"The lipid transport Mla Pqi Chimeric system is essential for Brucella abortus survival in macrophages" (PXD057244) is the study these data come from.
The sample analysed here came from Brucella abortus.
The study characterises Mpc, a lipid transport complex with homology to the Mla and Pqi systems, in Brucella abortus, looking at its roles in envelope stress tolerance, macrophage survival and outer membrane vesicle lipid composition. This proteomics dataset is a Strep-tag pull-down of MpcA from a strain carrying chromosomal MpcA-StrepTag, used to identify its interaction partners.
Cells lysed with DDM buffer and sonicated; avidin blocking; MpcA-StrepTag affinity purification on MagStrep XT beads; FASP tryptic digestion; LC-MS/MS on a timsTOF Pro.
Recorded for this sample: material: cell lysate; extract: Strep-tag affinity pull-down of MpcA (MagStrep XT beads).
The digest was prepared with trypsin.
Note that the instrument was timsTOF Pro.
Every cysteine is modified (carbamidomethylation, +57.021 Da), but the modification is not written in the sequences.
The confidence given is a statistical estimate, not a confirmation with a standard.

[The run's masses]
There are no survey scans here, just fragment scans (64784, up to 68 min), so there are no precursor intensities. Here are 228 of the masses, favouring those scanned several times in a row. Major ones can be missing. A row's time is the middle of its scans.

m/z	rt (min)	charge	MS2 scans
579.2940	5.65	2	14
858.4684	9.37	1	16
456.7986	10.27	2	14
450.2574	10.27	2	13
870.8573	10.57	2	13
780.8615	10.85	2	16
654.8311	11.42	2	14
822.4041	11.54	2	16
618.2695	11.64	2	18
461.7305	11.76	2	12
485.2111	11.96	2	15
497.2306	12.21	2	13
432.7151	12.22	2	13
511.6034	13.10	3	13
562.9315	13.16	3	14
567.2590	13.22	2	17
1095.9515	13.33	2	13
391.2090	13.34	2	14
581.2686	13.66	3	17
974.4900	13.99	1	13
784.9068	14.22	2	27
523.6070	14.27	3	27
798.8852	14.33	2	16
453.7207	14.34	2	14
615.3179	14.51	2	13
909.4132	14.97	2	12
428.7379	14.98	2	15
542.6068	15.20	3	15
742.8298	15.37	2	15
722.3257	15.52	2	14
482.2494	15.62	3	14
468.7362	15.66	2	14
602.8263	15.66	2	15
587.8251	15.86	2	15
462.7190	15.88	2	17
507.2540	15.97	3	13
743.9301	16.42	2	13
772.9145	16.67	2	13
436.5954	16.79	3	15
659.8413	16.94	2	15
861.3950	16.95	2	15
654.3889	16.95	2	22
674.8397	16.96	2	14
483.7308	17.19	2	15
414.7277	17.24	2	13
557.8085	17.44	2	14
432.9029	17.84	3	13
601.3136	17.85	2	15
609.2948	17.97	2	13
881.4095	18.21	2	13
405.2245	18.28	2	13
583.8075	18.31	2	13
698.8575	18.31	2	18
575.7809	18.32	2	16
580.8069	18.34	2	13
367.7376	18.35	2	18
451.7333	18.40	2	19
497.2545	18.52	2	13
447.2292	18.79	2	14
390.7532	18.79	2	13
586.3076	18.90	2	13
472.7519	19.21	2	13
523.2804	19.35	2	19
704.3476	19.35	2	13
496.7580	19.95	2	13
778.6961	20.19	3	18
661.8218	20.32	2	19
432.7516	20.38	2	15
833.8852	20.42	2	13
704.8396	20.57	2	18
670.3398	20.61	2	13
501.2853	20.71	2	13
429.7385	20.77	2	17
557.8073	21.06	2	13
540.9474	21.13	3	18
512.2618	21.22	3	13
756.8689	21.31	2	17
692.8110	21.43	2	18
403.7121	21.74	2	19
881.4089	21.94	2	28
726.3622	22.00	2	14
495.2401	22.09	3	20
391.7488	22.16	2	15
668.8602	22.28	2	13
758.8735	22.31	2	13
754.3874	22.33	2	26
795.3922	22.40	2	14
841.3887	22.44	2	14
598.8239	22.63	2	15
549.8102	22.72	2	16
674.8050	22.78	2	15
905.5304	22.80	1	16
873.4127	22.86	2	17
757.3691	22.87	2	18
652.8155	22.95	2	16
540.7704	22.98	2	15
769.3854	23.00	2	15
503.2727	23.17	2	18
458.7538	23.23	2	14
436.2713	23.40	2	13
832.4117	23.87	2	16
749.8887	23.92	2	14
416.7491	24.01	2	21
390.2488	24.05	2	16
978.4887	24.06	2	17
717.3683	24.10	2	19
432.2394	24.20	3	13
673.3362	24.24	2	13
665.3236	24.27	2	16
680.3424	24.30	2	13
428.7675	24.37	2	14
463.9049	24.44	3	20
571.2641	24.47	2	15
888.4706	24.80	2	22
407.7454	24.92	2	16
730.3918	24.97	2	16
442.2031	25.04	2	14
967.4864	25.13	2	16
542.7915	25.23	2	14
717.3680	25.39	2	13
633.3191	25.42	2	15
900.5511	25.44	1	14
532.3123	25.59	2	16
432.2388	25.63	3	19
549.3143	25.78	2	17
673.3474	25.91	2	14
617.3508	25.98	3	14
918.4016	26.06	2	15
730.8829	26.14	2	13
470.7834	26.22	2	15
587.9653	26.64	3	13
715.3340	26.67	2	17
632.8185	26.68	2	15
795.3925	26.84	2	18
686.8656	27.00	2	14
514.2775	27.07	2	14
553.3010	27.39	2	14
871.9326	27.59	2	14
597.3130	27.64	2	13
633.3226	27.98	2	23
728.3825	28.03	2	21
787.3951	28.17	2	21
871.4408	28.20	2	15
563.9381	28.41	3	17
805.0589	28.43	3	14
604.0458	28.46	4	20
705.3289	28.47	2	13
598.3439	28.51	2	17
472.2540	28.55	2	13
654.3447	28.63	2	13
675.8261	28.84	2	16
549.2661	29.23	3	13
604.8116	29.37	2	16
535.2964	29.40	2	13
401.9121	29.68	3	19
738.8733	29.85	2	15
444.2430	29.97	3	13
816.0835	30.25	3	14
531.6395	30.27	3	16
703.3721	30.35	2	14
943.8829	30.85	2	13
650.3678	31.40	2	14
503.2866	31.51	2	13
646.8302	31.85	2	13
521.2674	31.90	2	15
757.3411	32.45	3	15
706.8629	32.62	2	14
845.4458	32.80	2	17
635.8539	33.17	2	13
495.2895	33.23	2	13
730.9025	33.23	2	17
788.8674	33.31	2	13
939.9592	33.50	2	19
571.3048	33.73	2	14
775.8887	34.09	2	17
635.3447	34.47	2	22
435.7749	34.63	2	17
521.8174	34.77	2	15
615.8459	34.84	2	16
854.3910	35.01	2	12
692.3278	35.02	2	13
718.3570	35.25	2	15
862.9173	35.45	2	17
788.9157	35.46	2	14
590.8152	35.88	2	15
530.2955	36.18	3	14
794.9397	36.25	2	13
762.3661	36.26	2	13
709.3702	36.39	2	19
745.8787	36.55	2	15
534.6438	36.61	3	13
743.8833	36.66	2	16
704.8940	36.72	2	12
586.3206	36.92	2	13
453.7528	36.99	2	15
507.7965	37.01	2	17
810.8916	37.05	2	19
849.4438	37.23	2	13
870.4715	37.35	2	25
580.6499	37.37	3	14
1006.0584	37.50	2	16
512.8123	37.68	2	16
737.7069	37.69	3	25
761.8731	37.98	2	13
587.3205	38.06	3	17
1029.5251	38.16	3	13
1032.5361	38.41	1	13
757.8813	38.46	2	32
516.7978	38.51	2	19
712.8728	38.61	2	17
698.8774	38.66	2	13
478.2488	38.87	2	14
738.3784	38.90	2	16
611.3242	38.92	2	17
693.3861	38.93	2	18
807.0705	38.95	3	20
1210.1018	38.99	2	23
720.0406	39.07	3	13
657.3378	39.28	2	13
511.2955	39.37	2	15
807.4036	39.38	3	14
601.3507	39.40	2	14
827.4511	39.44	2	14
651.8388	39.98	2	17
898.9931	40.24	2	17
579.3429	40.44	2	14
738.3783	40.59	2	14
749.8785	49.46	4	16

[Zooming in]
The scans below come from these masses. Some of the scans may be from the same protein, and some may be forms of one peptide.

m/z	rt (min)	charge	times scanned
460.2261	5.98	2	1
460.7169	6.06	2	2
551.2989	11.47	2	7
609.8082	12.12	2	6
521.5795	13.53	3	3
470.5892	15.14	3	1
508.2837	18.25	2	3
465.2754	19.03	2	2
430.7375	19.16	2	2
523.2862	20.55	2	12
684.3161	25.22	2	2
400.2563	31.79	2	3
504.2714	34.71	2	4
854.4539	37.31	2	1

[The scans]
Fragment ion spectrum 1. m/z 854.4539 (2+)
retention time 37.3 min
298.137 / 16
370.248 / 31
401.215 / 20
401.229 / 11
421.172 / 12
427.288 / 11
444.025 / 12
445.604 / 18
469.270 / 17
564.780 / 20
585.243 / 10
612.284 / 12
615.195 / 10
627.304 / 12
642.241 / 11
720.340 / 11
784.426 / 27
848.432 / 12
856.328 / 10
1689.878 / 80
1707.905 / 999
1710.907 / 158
Peptide: NGLLAIDLDRPEPER 0.60 / another sequence or form 0.40
Protein: Heat shock protein, Hsp20 family (BruAb1_0159, Q57FL3), if the peptide is right
Ions assigned:
y3	401.215
b5	469.270
y5	627.304
precursor	1707.905

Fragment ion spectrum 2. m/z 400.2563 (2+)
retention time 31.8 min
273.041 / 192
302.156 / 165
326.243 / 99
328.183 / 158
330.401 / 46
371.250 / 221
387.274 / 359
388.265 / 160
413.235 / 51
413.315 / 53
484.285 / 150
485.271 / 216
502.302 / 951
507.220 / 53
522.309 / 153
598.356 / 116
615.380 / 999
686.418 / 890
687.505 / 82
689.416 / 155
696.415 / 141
Peptide: IAIDVIR 0.99
Protein: Hypothetical polysaccharide accessory transport protein (BruAb2_0100, Q579Y3)
Ions assigned:
y3	387.274
b4	413.235
y4-H2O	484.285
y4-NH3	485.271
y4	502.302
y5-NH3	598.356
y5	615.380
y6	686.418

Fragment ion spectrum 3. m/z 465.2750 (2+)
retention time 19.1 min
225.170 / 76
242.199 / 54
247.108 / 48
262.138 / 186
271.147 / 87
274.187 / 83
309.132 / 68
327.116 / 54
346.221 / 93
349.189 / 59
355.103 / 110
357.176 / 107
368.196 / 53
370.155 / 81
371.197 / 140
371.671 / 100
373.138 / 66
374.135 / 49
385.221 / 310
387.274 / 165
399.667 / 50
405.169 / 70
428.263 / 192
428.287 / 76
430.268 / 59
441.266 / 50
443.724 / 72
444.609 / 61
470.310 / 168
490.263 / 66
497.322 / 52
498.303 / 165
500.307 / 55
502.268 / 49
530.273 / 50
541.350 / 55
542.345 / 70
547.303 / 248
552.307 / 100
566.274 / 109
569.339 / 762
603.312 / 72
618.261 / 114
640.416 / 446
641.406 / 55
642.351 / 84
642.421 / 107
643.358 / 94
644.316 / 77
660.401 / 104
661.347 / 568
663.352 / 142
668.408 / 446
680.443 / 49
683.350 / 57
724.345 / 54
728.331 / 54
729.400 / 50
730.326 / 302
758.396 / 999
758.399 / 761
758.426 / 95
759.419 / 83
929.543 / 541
Peptide: RIDIAVKD 0.90
Protein: Heat shock protein, Hsp20 family (BruAb1_0159, Q57FL3)
Ions assigned:
a2	242.199
y2	262.138
b3-NH3	368.196
b3	385.221
a4	470.310
b4	498.303
b5	569.339
a6	640.416
y6-H2O	642.351
b6	668.408
precursor	929.543
Probable second peptide in the scan: AVPNCIVR/2 at m/z 464.76, with y2 274.187, y3 387.274, y4 547.303, y5 661.347, y6 758.396

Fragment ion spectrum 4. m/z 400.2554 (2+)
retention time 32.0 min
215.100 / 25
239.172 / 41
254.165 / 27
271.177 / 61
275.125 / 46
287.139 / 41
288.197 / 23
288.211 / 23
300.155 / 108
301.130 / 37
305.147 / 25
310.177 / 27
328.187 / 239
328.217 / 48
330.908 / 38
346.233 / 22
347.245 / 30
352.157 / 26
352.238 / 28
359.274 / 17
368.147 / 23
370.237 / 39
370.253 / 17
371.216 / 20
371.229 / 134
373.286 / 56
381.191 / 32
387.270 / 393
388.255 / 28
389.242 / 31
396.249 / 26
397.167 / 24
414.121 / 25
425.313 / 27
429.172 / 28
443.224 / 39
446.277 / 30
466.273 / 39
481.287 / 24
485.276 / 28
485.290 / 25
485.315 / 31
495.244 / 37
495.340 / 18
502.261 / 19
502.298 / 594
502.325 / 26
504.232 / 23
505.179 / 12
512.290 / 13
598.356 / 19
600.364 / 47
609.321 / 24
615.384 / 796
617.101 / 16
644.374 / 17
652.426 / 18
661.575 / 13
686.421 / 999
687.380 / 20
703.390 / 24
Same precursor as scan 2 and at about the same time. Recurring here: scan 2's y3, y4, y5 and y6.
Peptide: IAIDVIR 0.95
Protein: Hypothetical polysaccharide accessory transport protein (BruAb2_0100, Q579Y3)
Ions assigned:
y2-NH3	271.177
int AID	300.155
int IDV	328.187
y3	387.270
y4-NH3	485.276
y4	502.298
y5-NH3	598.356
y5	615.384
y6	686.421

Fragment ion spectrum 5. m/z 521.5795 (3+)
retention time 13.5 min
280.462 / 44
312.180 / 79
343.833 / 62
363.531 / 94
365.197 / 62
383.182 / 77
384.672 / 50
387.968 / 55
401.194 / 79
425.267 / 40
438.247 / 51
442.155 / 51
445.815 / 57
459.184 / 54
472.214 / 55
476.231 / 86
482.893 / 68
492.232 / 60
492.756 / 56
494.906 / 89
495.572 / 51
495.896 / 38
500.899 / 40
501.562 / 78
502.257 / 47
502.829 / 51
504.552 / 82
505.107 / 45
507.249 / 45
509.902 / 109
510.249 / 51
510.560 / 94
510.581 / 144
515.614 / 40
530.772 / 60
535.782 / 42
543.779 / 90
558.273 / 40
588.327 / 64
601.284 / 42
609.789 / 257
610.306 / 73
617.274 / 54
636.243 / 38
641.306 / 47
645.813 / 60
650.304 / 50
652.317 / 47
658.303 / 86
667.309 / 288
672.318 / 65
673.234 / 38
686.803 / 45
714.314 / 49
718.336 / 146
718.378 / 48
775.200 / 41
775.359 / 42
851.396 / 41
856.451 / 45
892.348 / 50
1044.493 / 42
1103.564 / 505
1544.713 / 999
Peptide: QTDDTEREYLHR 0.99
Protein: Heat shock protein, Hsp20 family (BruAb1_0159, Q57FL3)
Ions assigned:
y2	312.180
y3	425.267
b4-H2O	442.155
y7-H2O 2+	492.756
y8-NH3 2+	543.779
y4	588.327
y9-NH3 2+	601.284
y9 2+	609.789
b10-H2O 2+	617.274
y10-H2O 2+	658.303
y10 2+	667.309
b6-NH3	673.234
y6-NH3	856.451
y8	1103.564

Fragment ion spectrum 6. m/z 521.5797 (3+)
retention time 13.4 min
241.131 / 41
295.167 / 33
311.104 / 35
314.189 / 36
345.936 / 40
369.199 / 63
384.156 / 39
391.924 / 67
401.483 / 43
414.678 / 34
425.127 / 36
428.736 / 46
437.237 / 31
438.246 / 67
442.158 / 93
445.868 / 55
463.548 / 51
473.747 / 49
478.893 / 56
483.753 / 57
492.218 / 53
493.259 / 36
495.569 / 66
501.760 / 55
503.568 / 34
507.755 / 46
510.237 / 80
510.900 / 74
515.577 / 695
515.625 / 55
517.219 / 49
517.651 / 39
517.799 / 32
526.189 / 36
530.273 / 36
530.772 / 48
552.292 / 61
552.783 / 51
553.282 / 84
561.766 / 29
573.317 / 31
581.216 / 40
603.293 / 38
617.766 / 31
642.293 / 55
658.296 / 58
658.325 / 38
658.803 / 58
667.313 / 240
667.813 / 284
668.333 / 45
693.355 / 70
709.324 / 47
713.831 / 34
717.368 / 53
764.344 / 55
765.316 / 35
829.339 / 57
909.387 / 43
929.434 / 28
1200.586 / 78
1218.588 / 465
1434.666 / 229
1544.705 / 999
Peptide: QTDDTEREYLHR 0.99
Protein: Heat shock protein, Hsp20 family (BruAb1_0159, Q57FL3)
Ions assigned:
b7-H2O 2+	414.678
y6 2+	437.237
b4-H2O	442.158
y11 3+	478.893
y7 2+	501.760
precursor-H2O 3+	515.577
y8 2+	552.292
b10-NH3 2+	617.766
y10-NH3 2+	658.803
y10 2+	667.313
y10 2+ 13C	667.813
y11-NH3 2+	709.324
y5	717.368
b7-NH3	829.339
y9-H2O	1200.586
y9	1218.588
y11	1434.666

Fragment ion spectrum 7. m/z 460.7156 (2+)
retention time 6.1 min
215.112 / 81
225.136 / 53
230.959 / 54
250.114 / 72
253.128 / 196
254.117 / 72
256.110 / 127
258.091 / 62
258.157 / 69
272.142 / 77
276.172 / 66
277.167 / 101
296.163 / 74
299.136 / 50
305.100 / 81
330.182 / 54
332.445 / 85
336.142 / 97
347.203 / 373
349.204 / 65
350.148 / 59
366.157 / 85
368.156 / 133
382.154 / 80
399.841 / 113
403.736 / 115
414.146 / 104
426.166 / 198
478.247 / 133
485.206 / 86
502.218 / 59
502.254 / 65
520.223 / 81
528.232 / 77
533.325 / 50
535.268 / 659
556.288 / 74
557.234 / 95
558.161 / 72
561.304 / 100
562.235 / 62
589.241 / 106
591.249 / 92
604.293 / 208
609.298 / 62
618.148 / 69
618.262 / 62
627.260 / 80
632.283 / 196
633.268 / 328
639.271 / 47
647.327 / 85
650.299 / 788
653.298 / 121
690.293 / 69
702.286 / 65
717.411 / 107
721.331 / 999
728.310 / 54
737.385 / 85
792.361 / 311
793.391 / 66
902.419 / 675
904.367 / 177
Peptide: QAAN[Deamidated]GMATR 0.99
Protein: Hypothetical polysaccharide accessory transport protein (BruAb2_0100, Q579Y3)
Ions assigned:
b3-H2O	253.128
b3-NH3	254.117
y2-H2O	258.157
y2	276.172
y3-NH3	330.182
y3	347.203
b4-H2O	368.156
b5-NH3	426.166
y4	478.247
y5	535.268
b7-H2O	627.260
y6-H2O	632.283
y6-NH3	633.268
y6	650.299
y7	721.331
b8-H2O	728.310
y8	792.361

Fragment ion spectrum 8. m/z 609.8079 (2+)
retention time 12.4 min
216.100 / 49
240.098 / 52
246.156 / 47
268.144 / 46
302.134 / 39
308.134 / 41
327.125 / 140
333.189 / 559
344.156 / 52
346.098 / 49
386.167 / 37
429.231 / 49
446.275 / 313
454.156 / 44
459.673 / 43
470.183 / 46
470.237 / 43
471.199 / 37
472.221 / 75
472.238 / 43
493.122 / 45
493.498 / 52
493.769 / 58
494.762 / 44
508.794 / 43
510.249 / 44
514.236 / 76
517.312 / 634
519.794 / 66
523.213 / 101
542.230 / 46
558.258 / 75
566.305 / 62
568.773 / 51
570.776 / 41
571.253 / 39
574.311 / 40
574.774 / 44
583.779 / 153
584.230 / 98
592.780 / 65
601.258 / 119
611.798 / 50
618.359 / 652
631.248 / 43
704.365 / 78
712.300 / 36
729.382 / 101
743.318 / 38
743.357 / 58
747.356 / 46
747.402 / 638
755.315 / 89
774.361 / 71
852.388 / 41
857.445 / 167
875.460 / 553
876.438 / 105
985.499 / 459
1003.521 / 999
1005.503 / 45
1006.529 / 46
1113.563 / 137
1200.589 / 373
Peptide: SQQQETALSAR 0.99
Protein: Hypothetical polysaccharide accessory transport protein (BruAb2_0100, Q579Y3)
Ions assigned:
b2	216.100
y2	246.156
int ETA	302.134
b3-NH3	327.125
y3	333.189
b3	344.156
int QQE	386.167
y8-H2O 2+	429.231
y4	446.275
b4	472.221
y5	517.312
b5-NH3	584.230
b5	601.258
y6	618.359
y7-H2O	729.382
y7	747.402
y8-H2O	857.445
y8	875.460
y9-H2O	985.499
y9	1003.521
y10-H2O	1113.563

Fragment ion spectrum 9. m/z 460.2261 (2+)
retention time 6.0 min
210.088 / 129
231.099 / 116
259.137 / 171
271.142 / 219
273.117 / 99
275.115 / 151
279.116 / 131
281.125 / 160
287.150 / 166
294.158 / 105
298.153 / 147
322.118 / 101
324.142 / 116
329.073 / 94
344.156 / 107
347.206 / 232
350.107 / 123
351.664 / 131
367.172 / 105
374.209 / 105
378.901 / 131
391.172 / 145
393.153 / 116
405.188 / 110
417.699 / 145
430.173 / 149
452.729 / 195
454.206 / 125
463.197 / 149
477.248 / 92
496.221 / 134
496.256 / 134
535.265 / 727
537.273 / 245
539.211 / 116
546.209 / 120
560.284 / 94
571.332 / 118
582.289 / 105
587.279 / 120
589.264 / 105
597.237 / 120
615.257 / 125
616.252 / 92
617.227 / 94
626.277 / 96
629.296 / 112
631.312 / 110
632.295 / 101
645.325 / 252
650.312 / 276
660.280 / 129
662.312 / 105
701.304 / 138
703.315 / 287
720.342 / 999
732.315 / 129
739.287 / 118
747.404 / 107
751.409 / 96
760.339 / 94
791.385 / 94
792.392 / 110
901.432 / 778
Compared with scan 7, the neutral mass is about 0.98 Da lighter. Recurring here: scan 7's y3 and y5. Shifted by that mass: that scan's y7 to 720.342, y8 to 791.385.
Peptide: QAANGMATR 0.99
Protein: Hypothetical polysaccharide accessory transport protein (BruAb2_0100, Q579Y3)
Ions assigned:
y2-NH3	259.137
b3	271.142
y3	347.206
y7-H2O 2+	351.664
b4-H2O	367.172
y5	535.265
b7-H2O	626.277
y7-NH3	703.315
y7	720.342
y8	791.385

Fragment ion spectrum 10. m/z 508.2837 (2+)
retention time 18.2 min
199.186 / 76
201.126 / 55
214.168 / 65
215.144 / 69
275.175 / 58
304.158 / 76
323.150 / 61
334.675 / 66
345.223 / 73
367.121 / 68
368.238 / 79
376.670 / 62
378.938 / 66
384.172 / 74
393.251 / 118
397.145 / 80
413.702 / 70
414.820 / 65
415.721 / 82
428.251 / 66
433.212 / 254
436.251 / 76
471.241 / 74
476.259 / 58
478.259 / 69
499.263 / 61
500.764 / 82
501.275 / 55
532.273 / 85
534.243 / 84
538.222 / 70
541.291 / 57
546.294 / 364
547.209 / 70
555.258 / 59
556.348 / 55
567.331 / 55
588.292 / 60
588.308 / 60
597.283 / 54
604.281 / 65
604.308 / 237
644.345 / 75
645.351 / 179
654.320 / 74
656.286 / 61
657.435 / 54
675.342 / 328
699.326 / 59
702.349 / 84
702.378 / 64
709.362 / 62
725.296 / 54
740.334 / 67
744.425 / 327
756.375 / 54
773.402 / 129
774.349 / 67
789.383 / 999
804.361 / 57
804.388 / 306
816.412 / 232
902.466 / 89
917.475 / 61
Peptide: LISNNELGR 0.98
Protein: Hypothetical polysaccharide accessory transport protein (BruAb2_0100, Q579Y3)
Ions assigned:
y3	345.223
b4	428.251
y5	588.308
y6	702.349
y7	789.383
y8	902.466

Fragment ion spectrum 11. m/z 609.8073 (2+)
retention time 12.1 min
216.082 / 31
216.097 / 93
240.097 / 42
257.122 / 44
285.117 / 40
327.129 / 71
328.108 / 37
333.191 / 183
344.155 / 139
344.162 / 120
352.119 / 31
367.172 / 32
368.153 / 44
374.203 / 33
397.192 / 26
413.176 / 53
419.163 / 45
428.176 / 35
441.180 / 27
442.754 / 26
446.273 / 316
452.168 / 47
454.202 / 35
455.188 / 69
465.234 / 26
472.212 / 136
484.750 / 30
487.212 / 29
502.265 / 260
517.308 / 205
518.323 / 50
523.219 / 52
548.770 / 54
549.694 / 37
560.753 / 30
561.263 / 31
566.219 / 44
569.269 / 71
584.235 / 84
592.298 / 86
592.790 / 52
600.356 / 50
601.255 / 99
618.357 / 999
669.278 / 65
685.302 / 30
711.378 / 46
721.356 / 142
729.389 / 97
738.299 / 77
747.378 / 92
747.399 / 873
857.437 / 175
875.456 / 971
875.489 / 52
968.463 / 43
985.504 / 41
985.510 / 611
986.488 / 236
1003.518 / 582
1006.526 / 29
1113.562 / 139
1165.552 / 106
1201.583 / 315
The same precursor as scan 8 and at about the same time. Shared peaks include scan 8's b5, y3, y4, y5, y6, y7, y8 and y9.
Peptide: SQQQETALSAR 0.99
Protein: Hypothetical polysaccharide accessory transport protein (BruAb2_0100, Q579Y3)
Ions assigned:
b2	216.097
int QQ	257.122
b3-NH3	327.129
y3	333.191
b3	344.155
y7 2+	374.203
y4	446.273
b4-H2O	454.202
b4-NH3	455.188
b4	472.212
int QQET	487.212
y9 2+	502.265
y5	517.308
b5-NH3	584.235
b5	601.255
y6	618.357
y7-H2O	729.389
y7	747.399
y8-H2O	857.437
y8	875.456
y9-H2O	985.504
y9-NH3	986.488
y9	1003.518
y10-H2O	1113.562

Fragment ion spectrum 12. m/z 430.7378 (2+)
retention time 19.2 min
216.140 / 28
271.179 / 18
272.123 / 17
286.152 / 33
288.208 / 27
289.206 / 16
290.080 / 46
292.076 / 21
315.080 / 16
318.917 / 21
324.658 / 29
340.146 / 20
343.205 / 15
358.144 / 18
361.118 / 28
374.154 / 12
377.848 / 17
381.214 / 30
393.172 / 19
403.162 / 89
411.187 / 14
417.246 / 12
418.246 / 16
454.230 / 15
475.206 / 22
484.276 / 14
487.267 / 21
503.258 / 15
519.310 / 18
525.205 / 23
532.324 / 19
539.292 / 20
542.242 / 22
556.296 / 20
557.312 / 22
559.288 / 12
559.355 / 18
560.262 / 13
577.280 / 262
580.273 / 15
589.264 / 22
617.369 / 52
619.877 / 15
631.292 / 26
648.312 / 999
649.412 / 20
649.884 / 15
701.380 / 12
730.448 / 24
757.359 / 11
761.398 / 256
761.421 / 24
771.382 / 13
Peptide: VLACELR 0.99
Protein: Heat shock protein, Hsp20 family (BruAb1_0159, Q57FL3)
Ions assigned:
y2-NH3	271.179
y2	288.208
int CE	290.080
y5 2+	324.658
int ACE	361.118
int CEL	403.162
y3	417.246
y4	577.280
y5-NH3	631.292
y5	648.312
y6	761.398

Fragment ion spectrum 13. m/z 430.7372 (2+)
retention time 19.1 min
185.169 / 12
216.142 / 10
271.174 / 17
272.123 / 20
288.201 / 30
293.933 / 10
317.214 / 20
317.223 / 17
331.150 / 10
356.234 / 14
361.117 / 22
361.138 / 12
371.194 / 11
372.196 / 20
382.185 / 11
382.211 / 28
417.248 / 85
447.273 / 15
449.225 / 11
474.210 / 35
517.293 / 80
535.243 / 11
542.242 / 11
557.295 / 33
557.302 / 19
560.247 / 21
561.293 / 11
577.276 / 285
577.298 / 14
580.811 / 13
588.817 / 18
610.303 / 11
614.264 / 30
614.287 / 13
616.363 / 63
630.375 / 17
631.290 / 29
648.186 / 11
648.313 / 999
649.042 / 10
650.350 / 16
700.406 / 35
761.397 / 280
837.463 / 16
Same precursor as scan 12 and at about the same time. The peaks in common include that scan's y2, y3, y4, y5 and y6.
Peptide: VLACELR 0.99
Protein: Heat shock protein, Hsp20 family (BruAb1_0159, Q57FL3)
Ions assigned:
y2-NH3	271.174
y2	288.201
int ACE	361.117
y6-H2O 2+	372.196
y3	417.248
y4-NH3	560.247
y4	577.276
y5-NH3	631.290
y5	648.313
y6	761.397

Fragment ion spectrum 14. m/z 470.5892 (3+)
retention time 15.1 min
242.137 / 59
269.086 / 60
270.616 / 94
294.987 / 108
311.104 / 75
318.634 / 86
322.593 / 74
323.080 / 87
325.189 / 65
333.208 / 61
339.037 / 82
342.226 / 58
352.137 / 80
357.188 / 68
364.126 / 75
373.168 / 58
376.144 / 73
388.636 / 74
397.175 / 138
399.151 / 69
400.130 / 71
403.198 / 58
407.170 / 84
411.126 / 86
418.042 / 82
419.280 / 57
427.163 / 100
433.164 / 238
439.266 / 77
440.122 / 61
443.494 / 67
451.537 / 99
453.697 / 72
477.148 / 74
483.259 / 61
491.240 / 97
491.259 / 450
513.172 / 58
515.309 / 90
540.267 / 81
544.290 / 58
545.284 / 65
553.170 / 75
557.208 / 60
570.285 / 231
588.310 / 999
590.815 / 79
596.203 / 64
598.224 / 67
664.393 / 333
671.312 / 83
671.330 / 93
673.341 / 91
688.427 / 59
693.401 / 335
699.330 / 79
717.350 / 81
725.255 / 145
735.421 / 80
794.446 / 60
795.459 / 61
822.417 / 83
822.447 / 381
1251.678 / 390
Peptide: SAARPPLEPAGSTR 0.90
Protein: Hypothetical polysaccharide accessory transport protein (BruAb2_0100, Q579Y3)
Ions assigned:
b5 2+	242.137
y4-NH3	403.198
b5	483.259
y5	491.259
y6	588.310
y11 2+	590.815
b7	693.401
y7-H2O	699.330
y7	717.350
a8	794.446
b8	822.447
y12	1251.678

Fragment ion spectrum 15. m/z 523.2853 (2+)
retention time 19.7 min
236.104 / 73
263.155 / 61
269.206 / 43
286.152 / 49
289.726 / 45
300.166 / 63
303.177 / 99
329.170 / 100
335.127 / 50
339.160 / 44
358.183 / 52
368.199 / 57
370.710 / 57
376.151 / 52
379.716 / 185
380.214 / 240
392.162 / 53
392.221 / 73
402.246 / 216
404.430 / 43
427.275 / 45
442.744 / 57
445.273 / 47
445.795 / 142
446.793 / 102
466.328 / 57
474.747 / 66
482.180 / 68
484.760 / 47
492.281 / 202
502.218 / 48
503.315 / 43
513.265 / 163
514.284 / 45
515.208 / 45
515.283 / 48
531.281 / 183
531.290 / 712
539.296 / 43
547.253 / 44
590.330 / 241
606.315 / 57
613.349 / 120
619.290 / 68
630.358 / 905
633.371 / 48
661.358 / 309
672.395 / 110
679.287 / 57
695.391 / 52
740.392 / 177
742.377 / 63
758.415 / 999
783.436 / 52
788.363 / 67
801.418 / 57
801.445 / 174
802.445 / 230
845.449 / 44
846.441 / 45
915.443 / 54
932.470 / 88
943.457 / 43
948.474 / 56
Peptide: SSLQVEVQR 0.99
Protein: Hypothetical polysaccharide accessory transport protein (BruAb2_0100, Q579Y3)
Ions assigned:
y2-NH3	286.152
y2	303.177
y6-H2O 2+	370.710
y6 2+	379.716
y3	402.246
precursor-H2O 2+	514.284
b5	515.283
y4	531.290
y5	630.358
y6	758.415

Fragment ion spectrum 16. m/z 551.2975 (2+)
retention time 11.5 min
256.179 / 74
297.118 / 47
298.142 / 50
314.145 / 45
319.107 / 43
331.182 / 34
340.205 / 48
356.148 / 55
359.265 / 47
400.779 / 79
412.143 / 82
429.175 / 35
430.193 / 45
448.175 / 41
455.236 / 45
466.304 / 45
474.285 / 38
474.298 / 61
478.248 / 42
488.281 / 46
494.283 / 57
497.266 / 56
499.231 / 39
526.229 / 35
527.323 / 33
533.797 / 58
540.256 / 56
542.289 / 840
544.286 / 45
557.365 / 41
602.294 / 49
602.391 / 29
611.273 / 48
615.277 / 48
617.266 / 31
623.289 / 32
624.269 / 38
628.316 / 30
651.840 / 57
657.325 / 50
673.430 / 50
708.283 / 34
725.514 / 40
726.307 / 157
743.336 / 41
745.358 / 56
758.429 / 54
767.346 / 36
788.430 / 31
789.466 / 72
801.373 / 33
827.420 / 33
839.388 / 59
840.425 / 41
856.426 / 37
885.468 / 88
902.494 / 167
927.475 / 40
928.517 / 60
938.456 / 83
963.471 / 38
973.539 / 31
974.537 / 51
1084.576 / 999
Peptide: QANDAKDLVK 0.99
Protein: Hypothetical polysaccharide accessory transport protein (BruAb2_0100, Q579Y3)
Ions assigned:
b3-NH3	297.118
b3	314.145
y3	359.265
b4-NH3	412.143
b4	429.175
int DAKD	430.193
y4	474.298
b9 2+	478.248
precursor-H2O 2+	542.289
y5	602.391
b6-NH3	611.273
b6	628.316
y6	673.430
b7-NH3	726.307
b7	743.336
b8-NH3	839.388
b8	856.426
y8-NH3	885.468
y8	902.494
b9-NH3	938.456
y9	973.539

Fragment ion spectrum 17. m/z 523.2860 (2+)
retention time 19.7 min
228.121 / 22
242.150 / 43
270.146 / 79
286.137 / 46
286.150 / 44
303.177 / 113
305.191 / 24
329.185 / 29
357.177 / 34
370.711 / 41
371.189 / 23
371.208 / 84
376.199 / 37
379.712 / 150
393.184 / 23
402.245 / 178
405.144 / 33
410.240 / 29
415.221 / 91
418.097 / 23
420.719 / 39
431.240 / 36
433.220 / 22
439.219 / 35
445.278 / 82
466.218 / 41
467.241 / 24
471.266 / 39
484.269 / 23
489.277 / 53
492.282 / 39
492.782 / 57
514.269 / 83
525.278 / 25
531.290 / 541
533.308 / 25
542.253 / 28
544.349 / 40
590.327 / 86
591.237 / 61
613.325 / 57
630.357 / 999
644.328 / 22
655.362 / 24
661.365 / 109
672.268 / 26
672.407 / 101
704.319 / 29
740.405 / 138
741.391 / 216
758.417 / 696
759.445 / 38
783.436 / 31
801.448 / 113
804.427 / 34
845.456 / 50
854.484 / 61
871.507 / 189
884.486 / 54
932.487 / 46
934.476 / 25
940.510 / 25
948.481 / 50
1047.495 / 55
Same precursor as scan 15 and at about the same time. Shared peaks include that scan's y2, y3, y4, y5, y6 and y6 2+.
Peptide: SSLQVEVQR 0.99
Protein: Hypothetical polysaccharide accessory transport protein (BruAb2_0100, Q579Y3)
Ions assigned:
int LQ	242.150
b3-H2O	270.146
y2-NH3	286.150
y2	303.177
int SLQ	329.185
int QVE	357.177
y6-H2O 2+	370.711
y6 2+	379.712
y3	402.245
y4-NH3	514.269
y4	531.290
y5-NH3	613.325
y5	630.357
b6	644.328
y6-H2O	740.405
y6-NH3	741.391
y6	758.417
y7-NH3	854.484
y7	871.507
Probable second peptide in the scan: VM[Oxidation]EQVGAGIK/2 at m/z 524.28, with y5 445.278, y6 544.349, y7 672.407, y8 801.448, y9 948.481

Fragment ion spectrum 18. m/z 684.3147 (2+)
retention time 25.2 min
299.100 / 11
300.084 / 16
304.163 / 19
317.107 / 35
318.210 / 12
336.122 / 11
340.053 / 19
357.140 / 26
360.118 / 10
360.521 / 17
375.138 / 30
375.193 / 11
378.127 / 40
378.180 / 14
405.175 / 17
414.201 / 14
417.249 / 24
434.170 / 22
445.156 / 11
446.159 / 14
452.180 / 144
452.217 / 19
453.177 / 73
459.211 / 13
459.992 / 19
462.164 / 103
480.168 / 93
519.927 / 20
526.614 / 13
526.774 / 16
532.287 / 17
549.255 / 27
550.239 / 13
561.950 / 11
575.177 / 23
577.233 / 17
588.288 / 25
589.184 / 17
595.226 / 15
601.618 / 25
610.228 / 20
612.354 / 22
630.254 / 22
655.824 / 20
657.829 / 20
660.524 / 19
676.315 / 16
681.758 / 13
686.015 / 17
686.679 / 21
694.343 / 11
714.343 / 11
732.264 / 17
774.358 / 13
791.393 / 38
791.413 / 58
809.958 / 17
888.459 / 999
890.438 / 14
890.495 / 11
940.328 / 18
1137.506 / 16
Peptide: SGDGYPPYNIER 0.99
Protein: Heat shock protein, Hsp20 family (BruAb1_0159, Q57FL3)
Ions assigned:
b4-H2O	299.100
y2	304.163
b4	317.107
int DGY	336.122
y3	417.249
a5	452.180
b5-H2O	462.164
b5	480.168
b6	577.233
y5	694.343
int PPYNIE	714.343
y6	791.413
y7	888.459

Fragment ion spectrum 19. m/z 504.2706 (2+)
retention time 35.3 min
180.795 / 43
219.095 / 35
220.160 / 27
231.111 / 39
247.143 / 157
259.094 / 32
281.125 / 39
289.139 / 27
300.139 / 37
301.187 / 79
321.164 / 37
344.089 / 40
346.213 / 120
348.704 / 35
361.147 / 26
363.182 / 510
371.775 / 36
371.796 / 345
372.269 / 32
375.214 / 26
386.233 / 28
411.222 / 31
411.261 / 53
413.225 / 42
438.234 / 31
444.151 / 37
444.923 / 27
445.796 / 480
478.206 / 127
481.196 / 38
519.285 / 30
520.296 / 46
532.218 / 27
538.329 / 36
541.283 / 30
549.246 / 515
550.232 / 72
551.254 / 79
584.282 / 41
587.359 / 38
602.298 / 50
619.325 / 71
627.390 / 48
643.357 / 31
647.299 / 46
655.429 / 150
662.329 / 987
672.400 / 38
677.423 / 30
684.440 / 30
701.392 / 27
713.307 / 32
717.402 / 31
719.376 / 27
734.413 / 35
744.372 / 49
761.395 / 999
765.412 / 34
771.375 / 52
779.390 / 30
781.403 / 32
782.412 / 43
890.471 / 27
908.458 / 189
Peptide: VFVLADGMR 0.99
Protein: Heat shock protein, Hsp20 family (BruAb1_0159, Q57FL3)
Ions assigned:
b2	247.143
b3	346.213
y3	363.182
y4	478.206
y5-NH3	532.218
y5	549.246
y6	662.329
y7-NH3	744.372
y7	761.395
y8	908.458

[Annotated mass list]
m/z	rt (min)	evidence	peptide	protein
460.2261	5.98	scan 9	QAANGMATR	Hypothetical polysaccharide accessory transport protein (Q579Y3)
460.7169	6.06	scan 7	QAAN[Deamidated]GMATR	Hypothetical polysaccharide accessory transport protein (Q579Y3)
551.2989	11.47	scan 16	QANDAKDLVK	Hypothetical polysaccharide accessory transport protein (Q579Y3)
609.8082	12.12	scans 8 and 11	SQQQETALSAR	Hypothetical polysaccharide accessory transport protein (Q579Y3)
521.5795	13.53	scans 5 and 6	QTDDTEREYLHR	Heat shock protein, Hsp20 family (Q57FL3)
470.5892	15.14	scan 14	SAARPPLEPAGSTR	Hypothetical polysaccharide accessory transport protein (Q579Y3)
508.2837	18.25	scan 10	LISNNELGR	Hypothetical polysaccharide accessory transport protein (Q579Y3)
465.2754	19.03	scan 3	RIDIAVKD	Heat shock protein, Hsp20 family (Q57FL3)
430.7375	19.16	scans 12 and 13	VLACELR	Heat shock protein, Hsp20 family (Q57FL3)
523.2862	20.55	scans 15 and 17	SSLQVEVQR	Hypothetical polysaccharide accessory transport protein (Q579Y3)
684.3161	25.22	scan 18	SGDGYPPYNIER	Heat shock protein, Hsp20 family (Q57FL3)
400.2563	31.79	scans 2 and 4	IAIDVIR	Hypothetical polysaccharide accessory transport protein (Q579Y3)
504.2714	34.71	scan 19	VFVLADGMR	Heat shock protein, Hsp20 family (Q57FL3)
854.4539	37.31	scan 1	NGLLAIDLDRPEPER (uncertain)	Heat shock protein, Hsp20 family (Q57FL3), if the peptide is right

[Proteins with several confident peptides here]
- Scans 2, 4, 7, 8, 9, 10, 11, 14, 15, 16 and 17: 7 peptides of Hypothetical polysaccharide accessory transport protein (BruAb2_0100, Q579Y3). These scans cover residues 124-130, 350-358, 414-422, 453-472, 480-489 and 529-542 of its 572 residues.
- Scans 3, 5, 6, 12, 13, 18 and 19: 5 peptides of Heat shock protein, Hsp20 family (BruAb1_0159, Q57FL3). These scans cover residues 28-39, 78-89, 99-114 and 133-140 of its 140 residues. Scan 1 may belong here too.